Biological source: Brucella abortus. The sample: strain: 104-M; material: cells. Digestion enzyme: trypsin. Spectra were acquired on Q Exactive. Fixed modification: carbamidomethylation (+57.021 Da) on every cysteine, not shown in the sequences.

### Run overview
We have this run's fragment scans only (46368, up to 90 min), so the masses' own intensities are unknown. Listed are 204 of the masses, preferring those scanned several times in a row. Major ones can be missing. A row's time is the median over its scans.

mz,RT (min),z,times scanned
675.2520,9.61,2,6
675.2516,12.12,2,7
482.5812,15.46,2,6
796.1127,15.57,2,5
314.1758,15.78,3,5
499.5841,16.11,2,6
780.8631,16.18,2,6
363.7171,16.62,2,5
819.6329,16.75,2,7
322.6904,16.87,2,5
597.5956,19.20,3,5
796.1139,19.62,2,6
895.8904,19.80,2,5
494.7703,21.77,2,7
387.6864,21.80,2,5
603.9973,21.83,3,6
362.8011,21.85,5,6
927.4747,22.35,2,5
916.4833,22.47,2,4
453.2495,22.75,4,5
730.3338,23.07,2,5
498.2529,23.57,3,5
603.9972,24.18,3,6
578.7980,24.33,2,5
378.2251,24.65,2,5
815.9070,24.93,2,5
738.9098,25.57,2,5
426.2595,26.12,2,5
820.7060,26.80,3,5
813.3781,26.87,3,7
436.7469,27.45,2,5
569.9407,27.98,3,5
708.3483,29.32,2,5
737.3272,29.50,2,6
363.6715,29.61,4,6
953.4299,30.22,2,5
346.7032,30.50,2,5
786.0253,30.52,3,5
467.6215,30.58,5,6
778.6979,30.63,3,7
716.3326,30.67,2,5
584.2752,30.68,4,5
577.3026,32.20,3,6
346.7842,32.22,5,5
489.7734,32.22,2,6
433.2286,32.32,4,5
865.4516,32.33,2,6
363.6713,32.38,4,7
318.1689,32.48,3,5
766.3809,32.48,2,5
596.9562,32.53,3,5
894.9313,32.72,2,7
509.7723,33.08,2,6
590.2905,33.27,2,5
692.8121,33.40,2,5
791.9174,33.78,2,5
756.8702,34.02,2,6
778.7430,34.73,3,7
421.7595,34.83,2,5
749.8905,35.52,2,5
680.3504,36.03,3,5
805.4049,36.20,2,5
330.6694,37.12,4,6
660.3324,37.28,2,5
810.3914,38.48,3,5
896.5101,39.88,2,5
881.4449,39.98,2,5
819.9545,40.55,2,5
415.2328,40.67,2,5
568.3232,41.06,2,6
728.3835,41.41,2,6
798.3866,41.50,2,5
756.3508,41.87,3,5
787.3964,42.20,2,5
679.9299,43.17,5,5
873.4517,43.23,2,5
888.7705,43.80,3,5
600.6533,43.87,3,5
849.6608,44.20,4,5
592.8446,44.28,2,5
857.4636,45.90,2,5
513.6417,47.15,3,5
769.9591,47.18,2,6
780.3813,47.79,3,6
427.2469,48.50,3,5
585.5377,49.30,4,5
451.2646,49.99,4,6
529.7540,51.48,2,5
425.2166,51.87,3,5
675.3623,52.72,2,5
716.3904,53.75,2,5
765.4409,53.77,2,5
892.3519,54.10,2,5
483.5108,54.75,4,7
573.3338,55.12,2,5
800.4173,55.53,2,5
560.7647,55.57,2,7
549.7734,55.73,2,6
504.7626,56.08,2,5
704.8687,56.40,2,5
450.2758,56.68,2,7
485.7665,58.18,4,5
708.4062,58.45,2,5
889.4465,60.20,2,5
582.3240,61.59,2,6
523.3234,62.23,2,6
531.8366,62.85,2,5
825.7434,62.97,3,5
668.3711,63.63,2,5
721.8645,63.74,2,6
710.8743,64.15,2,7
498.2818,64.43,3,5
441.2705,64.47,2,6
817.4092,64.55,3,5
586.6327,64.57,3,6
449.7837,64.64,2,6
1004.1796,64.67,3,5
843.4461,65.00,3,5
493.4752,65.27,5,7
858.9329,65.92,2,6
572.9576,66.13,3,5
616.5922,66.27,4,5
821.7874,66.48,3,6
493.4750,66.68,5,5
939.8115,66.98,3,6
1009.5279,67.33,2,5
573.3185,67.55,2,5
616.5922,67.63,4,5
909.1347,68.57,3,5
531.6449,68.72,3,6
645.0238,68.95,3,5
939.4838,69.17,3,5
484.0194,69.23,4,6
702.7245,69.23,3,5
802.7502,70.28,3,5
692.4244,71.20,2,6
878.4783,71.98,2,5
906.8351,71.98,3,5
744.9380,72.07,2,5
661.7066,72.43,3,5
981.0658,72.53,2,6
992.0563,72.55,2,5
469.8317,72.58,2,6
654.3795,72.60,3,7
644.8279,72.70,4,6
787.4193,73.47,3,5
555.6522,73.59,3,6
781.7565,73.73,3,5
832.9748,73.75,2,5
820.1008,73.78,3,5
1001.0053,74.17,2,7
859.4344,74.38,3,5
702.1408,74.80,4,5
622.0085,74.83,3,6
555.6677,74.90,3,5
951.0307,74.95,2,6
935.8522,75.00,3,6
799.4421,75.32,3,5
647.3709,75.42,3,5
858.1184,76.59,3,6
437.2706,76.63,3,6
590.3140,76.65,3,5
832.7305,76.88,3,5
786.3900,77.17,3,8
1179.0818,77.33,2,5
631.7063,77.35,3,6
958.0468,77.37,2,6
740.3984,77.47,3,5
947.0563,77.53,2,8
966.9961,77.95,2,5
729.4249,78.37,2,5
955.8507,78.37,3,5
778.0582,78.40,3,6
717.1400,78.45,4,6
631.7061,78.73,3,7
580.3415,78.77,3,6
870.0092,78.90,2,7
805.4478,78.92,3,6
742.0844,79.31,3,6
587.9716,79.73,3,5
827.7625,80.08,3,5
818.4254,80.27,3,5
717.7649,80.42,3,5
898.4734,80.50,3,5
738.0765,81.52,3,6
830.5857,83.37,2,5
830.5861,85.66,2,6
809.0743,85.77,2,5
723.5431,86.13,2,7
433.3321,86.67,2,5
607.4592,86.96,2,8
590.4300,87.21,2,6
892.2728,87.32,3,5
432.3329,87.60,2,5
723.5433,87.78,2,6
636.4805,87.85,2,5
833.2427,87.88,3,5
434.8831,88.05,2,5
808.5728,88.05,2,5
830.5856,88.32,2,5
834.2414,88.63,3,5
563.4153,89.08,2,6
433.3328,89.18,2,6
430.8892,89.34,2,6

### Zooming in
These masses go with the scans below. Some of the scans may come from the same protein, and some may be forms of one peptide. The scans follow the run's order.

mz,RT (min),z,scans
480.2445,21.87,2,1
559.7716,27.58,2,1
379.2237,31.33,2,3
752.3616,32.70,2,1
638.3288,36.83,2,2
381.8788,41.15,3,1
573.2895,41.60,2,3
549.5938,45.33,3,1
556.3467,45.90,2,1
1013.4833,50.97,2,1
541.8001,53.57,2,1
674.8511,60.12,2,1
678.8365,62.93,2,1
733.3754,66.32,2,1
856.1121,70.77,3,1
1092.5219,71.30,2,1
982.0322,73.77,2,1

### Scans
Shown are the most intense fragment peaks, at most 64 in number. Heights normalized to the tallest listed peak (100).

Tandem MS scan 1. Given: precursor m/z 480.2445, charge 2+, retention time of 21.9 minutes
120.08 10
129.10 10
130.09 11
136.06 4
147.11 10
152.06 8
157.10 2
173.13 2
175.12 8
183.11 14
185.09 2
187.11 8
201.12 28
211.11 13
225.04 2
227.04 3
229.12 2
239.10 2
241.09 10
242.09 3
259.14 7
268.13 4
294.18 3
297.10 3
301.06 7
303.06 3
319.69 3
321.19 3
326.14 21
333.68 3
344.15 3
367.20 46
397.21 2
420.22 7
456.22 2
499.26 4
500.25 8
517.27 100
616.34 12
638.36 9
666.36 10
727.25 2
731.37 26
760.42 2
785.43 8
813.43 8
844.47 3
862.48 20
Peak annotations:
175.12: y1 +R
420.22: y4 +SAS
517.27: y5 +P
259.14: y5++
616.34: y6 +V
731.37: y7 +D
229.12: b2 +EV
344.15: b3 +D
499.26: y5-H2O
211.11: b2-H2O
326.14: b3-H2O
201.12: a2
157.10: int PS-CO
185.09: int PS
Assignment: EVDVPSASR
Confidence: secure, 99%

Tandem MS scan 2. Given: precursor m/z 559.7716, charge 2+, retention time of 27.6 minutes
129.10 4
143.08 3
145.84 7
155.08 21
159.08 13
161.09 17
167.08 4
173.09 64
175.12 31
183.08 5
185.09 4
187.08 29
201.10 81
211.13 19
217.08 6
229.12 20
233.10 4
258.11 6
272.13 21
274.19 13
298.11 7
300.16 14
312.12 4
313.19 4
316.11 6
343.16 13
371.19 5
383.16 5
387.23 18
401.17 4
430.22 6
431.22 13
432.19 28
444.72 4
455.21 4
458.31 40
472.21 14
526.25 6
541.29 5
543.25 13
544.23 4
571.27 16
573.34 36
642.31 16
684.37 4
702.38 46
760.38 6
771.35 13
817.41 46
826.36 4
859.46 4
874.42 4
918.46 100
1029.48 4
Peak annotations:
175.12: y1 +R
274.19: y2 +V
458.31: y4 +AL
573.34: y5 +D
702.38: y6 +E
817.41: y7 +D
918.46: y8 +T
684.37: y6-H2O
183.08: b2-H2O
173.09: a2
217.08: int TD
298.11: int EDA-H2O
316.11: int EDA
Assignment: AETDEDALVR
Confidence: secure, 99%
Further peaks fit a co-eluting peptide: VEAEAAAEADAA (2+, m/z 559.26): y2 161.09, b2 229.12, b3 300.16, b6 571.27, b7 642.31, b8 771.35

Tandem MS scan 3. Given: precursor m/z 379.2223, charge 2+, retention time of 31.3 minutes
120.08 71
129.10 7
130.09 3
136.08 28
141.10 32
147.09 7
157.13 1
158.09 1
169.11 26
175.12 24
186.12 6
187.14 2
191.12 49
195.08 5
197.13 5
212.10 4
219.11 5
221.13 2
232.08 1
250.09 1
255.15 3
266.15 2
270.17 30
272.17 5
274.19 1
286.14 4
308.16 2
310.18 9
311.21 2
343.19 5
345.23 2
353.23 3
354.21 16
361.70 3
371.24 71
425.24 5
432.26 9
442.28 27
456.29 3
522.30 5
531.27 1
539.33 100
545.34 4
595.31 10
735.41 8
Peak annotations:
175.12: y1 +R
274.19: y2 +V
371.24: y3 +P
442.28: y4 +A
539.33: y5 +P
270.17: y5++
219.11: b2 +AF
158.09: y1-NH3
353.23: y3-H2O
354.21: y3-NH3
522.30: y5-NH3
191.12: a2
197.13: int PV
266.15: int PAP
120.08: immonium F
Assignment: AFPAPVR
Confidence: secure, 99%

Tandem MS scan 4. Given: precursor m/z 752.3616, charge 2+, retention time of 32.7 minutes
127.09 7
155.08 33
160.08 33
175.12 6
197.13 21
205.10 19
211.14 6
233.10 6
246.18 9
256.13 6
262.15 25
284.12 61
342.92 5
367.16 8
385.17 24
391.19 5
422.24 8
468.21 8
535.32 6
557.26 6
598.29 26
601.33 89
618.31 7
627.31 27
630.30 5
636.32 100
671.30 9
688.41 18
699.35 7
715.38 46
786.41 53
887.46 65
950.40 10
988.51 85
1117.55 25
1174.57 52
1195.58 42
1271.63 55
Peak annotations:
175.12: y1 +R
262.15: y2 +S
391.19: y3 +E
601.33: y5 +PI
715.38: y6 +N
786.41: y7 +A
887.46: y8 +T
988.51: y9 +T
1117.55: y10 +E
1174.57: y11 +G
1271.63: y12 +P
636.32: y12++
233.10: b2 +MT
627.31: y12-H2O++
205.10: a2
127.09: int PG-CO
155.08: int PG
211.14: int PI
256.13: int TPG
284.12: int PGE
385.17: int TPGE
557.26: int PGETTA
Assignment: MTPGETTANPIESR
Confidence: secure, 99%

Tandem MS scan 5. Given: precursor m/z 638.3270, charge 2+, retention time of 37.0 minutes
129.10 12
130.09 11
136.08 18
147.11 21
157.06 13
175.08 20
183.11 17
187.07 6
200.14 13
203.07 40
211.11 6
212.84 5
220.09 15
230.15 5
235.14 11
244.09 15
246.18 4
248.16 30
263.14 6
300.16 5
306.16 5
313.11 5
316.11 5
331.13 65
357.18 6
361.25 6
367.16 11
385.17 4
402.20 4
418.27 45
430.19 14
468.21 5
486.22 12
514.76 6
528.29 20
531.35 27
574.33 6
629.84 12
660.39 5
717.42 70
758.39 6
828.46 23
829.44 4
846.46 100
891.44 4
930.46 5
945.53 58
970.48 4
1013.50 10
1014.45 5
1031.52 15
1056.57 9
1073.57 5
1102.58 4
Peak annotations:
147.11: y1 +K
248.16: y2 +T
361.25: y3 +L
418.27: y4 +G
531.35: y5 +I
660.39: y6 +E
717.42: y7 +G
846.46: y8 +E
945.53: y9 +V
203.07: b2 +SD
331.13: b3 +Q
430.19: b4 +V
129.10: y1-H2O
130.09: y1-NH3
230.15: y2-H2O
828.46: y8-H2O
528.29: y10-H2O++
313.11: b3-H2O
187.07: int EG
244.09: int DQ
300.16: int GEI
316.11: int EGE
357.18: int QVE
Assignment: SDQVEGEIGLTK
Confidence: secure, 99%

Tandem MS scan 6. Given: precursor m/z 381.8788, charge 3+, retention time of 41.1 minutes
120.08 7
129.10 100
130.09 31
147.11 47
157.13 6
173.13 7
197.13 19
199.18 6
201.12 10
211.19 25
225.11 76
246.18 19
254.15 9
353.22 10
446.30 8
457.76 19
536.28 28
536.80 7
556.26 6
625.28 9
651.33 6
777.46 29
Peak annotations:
147.11: y1 +K
246.18: y2 +V
446.30: y4 +SL
777.46: y7 +SLM
457.76: y8++ +H
536.80: y10++ +AS
129.10: y1-H2O
130.09: y1-NH3
Assignment: AASHSLMSLVK
Confidence: secure, 99%

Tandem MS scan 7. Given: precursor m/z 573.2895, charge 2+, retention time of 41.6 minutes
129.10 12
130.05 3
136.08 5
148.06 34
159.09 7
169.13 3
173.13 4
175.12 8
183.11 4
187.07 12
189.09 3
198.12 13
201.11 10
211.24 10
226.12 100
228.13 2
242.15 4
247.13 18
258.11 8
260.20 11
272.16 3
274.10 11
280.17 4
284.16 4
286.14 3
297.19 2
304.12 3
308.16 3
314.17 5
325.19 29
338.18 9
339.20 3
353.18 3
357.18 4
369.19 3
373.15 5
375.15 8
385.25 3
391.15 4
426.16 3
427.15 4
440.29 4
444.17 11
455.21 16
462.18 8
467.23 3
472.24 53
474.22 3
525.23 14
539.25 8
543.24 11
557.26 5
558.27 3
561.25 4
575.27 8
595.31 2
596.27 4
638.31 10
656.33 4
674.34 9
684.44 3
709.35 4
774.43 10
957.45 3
Peak annotations:
148.06: y1 +E
247.13: y2 +V
472.24: y4 +PQ
575.27: b6
674.34: b7 +V
130.05: y1-H2O
357.18: y3-H2O
455.21: y4-NH3
183.11: b2-H2O
284.16: b3-H2O
557.26: b6-H2O
656.33: b7-H2O
173.13: a2
274.10: int SDA
286.14: int DAV
304.12: int TSD
325.19: int VPQ
375.15: int TSDA
391.15: int STSD
Assignment: LSTSDAVPQVE
Confidence: probable, 85%

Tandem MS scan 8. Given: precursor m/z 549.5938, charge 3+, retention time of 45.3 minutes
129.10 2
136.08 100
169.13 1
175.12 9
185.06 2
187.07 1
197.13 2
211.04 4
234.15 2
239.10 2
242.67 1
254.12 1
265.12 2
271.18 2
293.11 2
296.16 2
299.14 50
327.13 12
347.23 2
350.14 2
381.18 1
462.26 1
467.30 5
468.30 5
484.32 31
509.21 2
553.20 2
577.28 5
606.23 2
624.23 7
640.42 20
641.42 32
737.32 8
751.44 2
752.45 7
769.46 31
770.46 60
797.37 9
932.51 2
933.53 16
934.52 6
Peak annotations:
175.12: y1 +R
187.07: b2 +DA
265.12: b5++ +EGR
Assignment: DAEGRAETDEDALVR
Confidence: outside chance, 25%

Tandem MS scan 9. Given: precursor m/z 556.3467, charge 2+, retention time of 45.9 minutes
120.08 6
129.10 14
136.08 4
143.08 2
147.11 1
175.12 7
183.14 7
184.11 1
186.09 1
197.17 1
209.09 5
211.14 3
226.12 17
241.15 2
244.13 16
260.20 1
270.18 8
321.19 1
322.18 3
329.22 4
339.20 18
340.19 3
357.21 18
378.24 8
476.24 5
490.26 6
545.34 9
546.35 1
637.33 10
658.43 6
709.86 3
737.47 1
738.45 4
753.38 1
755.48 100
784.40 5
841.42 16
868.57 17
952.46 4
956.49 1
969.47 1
Peak annotations:
175.12: y1 +R
545.34: y5
658.43: y6 +L
755.48: y7 +P
378.24: y7++
868.57: y8 +L
244.13: b2 +DK
357.21: b3 +L
737.47: y7-H2O
738.45: y7-NH3
226.12: b2-H2O
339.20: b3-H2O
340.19: b3-NH3
329.22: a3
211.14: int LP
Assignment: DKLPLGTVLR
Confidence: secure, 99%
Further peaks fit a co-eluting peptide: AAQGFFSVER (2+, m/z 556.28): b2 143.08, y4 490.26, y5 637.33, y6 784.40, y7 841.42, y8 969.47

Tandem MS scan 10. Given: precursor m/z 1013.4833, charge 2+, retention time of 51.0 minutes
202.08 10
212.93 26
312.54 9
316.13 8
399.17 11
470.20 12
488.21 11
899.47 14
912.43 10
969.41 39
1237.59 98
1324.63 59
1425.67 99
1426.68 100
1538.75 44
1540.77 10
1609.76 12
Peak annotations:
912.43: y7
1237.59: y10 +PEV
1324.63: y11 +S
1425.67: y12 +T
1538.75: y13 +I
1609.76: y14 +A
202.08: b2 +NS
316.13: b3 +N
488.21: b5 +TA
399.17: b4-H2O
470.20: b5-H2O
1426.68: y12 M+1
Assignment: NSNTAITSPEVVENMTYR
Confidence: probable, 90%

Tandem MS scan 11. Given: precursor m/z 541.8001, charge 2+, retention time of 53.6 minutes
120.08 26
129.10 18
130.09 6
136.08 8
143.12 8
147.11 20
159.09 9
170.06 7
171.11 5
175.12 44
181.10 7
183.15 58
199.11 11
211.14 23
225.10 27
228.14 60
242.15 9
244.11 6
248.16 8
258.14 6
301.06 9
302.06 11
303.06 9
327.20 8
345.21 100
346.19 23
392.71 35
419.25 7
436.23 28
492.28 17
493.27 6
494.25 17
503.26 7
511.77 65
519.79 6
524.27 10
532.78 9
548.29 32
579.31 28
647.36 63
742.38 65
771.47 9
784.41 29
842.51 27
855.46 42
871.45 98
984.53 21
Peak annotations:
147.11: y1 +K
248.16: y2 +T
345.21: y3 +P
492.28: y4 +F
579.31: y5 +S
742.38: y6 +Y
855.46: y7 +L
228.14: b3 +GGL
129.10: y1-H2O
130.09: y1-NH3
327.20: y3-H2O
120.08: immonium F
136.08: immonium Y
Assignment: GGLLYSFPTK
Confidence: secure, 99%

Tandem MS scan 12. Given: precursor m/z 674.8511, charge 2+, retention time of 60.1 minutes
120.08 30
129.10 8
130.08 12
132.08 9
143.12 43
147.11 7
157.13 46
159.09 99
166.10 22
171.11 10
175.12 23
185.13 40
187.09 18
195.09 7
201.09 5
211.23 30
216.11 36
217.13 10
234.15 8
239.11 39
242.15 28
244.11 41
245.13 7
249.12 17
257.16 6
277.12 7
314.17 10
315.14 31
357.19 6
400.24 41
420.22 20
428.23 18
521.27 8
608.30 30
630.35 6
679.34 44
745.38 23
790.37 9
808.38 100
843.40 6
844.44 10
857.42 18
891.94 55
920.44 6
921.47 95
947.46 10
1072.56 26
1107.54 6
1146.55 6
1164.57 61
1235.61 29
Peak annotations:
147.11: y1 +K
234.15: y2 +S
420.22: y3 +W
521.27: y4 +T
608.30: y5 +S
679.34: y6 +A
808.38: y7 +E
921.47: y8 +L
1107.54: y9 +W
1164.57: y10 +G
1235.61: y11 +A
185.13: b2 +IA
242.15: b3 +G
428.23: b4 +W
129.10: y1-H2O
790.37: y7-H2O
1146.55: y10-H2O
157.13: a2
400.24: a4
201.09: int EA
216.11: int GW-CO
244.11: int GW
314.17: int LEA
315.14: int AGW
357.19: int GWL
159.09: immonium W
Assignment: IAGWLEASTWSK
Confidence: secure, 99%

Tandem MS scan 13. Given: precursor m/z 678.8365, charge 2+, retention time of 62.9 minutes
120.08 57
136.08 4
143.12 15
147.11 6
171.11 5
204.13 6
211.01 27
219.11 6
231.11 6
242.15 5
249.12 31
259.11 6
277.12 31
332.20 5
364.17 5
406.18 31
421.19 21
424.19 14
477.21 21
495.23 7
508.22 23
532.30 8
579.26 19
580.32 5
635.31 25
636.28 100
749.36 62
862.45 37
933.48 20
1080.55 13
Peak annotations:
147.11: y1 +K
204.13: y2 +G
364.17: y3 +C
421.19: y4 +G
508.22: y5 +S
579.26: y6 +A
636.28: y7 +G
749.36: y8 +L
862.45: y9 +L
933.48: y10 +A
1080.55: y11 +F
277.12: b2 +EF
424.19: b3 +F
495.23: b4 +A
259.11: b2-H2O
406.18: b3-H2O
477.21: b4-H2O
249.12: a2
143.12: int LG-CO
171.11: int LG
219.11: int FA
332.20: int FAL
120.08: immonium F
Assignment: EFFALLGASGCGK
Confidence: secure, 99%

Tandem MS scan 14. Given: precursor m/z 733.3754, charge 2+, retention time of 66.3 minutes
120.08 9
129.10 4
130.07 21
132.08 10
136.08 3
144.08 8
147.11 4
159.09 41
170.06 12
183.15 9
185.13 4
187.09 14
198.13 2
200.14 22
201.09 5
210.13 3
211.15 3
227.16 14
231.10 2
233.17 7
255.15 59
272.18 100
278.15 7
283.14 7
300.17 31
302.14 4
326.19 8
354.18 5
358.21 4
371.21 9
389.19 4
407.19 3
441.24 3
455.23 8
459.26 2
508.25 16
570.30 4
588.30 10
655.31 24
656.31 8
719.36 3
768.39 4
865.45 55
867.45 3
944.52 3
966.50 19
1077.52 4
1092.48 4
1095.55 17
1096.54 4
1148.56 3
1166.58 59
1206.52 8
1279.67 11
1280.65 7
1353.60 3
Peak annotations:
147.11: y1 +K
278.15: y2 +M
407.19: y3 +E
508.25: y4 +T
655.31: y5 +F
768.39: y6 +I
865.45: y7 +P
966.50: y8 +T
1095.55: y9 +E
1166.58: y10 +A
1279.67: y11 +L
300.17: b2 +WL
371.21: b3 +A
129.10: y1-H2O
389.19: y3-H2O
1077.52: y9-H2O
1148.56: y10-H2O
272.18: a2
183.15: int PI-CO
185.13: int LA
201.09: int AE
211.15: int PI
231.10: int ET
302.14: int AET
358.21: int PIF
588.30: int PIFTE
120.08: immonium F
159.09: immonium W
Assignment: WLAETPIFTEMK
Confidence: secure, 99%

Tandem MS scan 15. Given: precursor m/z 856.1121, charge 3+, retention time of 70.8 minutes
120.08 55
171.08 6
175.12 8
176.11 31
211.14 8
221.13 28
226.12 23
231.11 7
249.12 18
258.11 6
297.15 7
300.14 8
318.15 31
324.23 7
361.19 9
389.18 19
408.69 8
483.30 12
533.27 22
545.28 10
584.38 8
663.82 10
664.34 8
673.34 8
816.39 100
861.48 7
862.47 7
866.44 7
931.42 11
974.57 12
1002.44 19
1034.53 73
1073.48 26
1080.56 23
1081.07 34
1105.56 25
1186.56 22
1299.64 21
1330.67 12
Peak annotations:
175.12: y1 +R
533.27: y4 +QET
816.39: y7 +PAD
408.69: y7++
931.42: y8 +D
1002.44: y9 +A
1073.48: y10 +A
1186.56: y11 +I
1299.64: y12 +L
1080.56: y20++
249.12: b2 +FT
231.11: b2-H2O
318.15: b3-H2O
389.18: b4-H2O
221.13: a2
211.14: int PI
258.11: int QE
120.08: immonium F
1081.07: y20++ M+1
Assignment: FTSAPILEASHILIAADPADQETR
Confidence: probable, 90%

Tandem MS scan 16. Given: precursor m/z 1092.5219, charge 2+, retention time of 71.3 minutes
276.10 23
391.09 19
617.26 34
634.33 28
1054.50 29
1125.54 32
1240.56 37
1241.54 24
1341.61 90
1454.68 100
Peak annotations:
634.33: y5
1054.50: y8 +EQY
1125.54: y9 +A
1240.56: y10 +D
1341.61: y11 +T
1454.68: y12 +L
617.26: b5
391.09: int DCD
Assignment: LLDCDILTDAEQYSVLCR
Confidence: probable, 90%

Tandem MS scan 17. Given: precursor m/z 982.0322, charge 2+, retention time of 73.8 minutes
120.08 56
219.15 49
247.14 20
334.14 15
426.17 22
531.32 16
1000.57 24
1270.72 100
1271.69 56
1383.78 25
Peak annotations:
531.32: y5
1000.57: y9
1270.72: y12 +GNV
1383.78: y13 +I
247.14: b2 +FV
219.15: a2
334.14: int ADF
120.08: immonium F
Assignment: FVADFIGNVNIIEGEVVK
Confidence: probable, 90%

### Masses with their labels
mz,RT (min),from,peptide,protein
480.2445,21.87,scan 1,EVDVPSASR,Parvulin-like PPIase (Q577B0)
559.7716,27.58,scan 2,AETDEDALVR,Parvulin-like PPIase (Q577B0)
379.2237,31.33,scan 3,AFPAPVR,Major facilitator family transporter (Q57BK0)
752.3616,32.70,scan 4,MTPGETTANPIESR,Parvulin-like PPIase (Q577B0)
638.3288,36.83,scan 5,SDQVEGEIGLTK,Major facilitator family transporter (Q57BK0)
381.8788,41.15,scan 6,AASHSLMSLVK,Putative tartrate transporter (Q579U9)
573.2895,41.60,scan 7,LSTSDAVPQVE,Major facilitator family transporter (Q57BK0)
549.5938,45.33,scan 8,DAEGRAETDEDALVR (only a guess),"Parvulin-like PPIase (Q577B0), if the peptide is right"
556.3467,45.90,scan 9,DKLPLGTVLR,Major facilitator family transporter (Q57BK0)
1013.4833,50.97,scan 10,NSNTAITSPEVVENMTYR,Putative tartrate transporter (Q579U9)
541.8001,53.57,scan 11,GGLLYSFPTK,"Transcriptional regulator, TetR family (Q57D47)"
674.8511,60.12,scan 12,IAGWLEASTWSK,Parvulin-like PPIase (Q577B0)
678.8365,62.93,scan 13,EFFALLGASGCGK,potA
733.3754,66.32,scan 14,WLAETPIFTEMK,Major facilitator family transporter (Q57BK0)
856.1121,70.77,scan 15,FTSAPILEASHILIAADPADQETR,Parvulin-like PPIase (Q577B0)
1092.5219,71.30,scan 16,LLDCDILTDAEQYSVLCR,"Transcriptional regulator, TetR family (Q57D47)"
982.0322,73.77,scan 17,FVADFIGNVNIIEGEVVK,potA

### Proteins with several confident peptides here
- Scans 1, 2, 4, 12 and 15: 5 peptides of Parvulin-like PPIase (BruAb2_0886, Q577B0). These scans cover residues 114-123, 129-137, 151-174, 233-246 and 272-283 of its 311 residues. Scan 8 may belong here too.
- Scans 3, 5, 7, 9 and 14: 5 peptides of Major facilitator family transporter (BruAb1_1665, Q57BK0). These scans cover residues 243-254, 261-270, 392-398 and 454-476 of its 476 residues.
- Scans 6 and 10: 2 peptides of Putative tartrate transporter (BruAb2_0139, Q579U9). These scans cover residues 3-20 and 237-247 of its 433 residues.
- Scans 11 and 16: 2 peptides of Transcriptional regulator, TetR family (BruAb1_1096, Q57D47). These scans cover residues 43-52 and 156-173 of its 188 residues.
- Scans 13 and 17: 2 peptides of Spermidine/putrescine import ATP-binding protein PotA (potA, Q57BR2). These scans cover residues 49-61 and 248-265 of its 381 residues.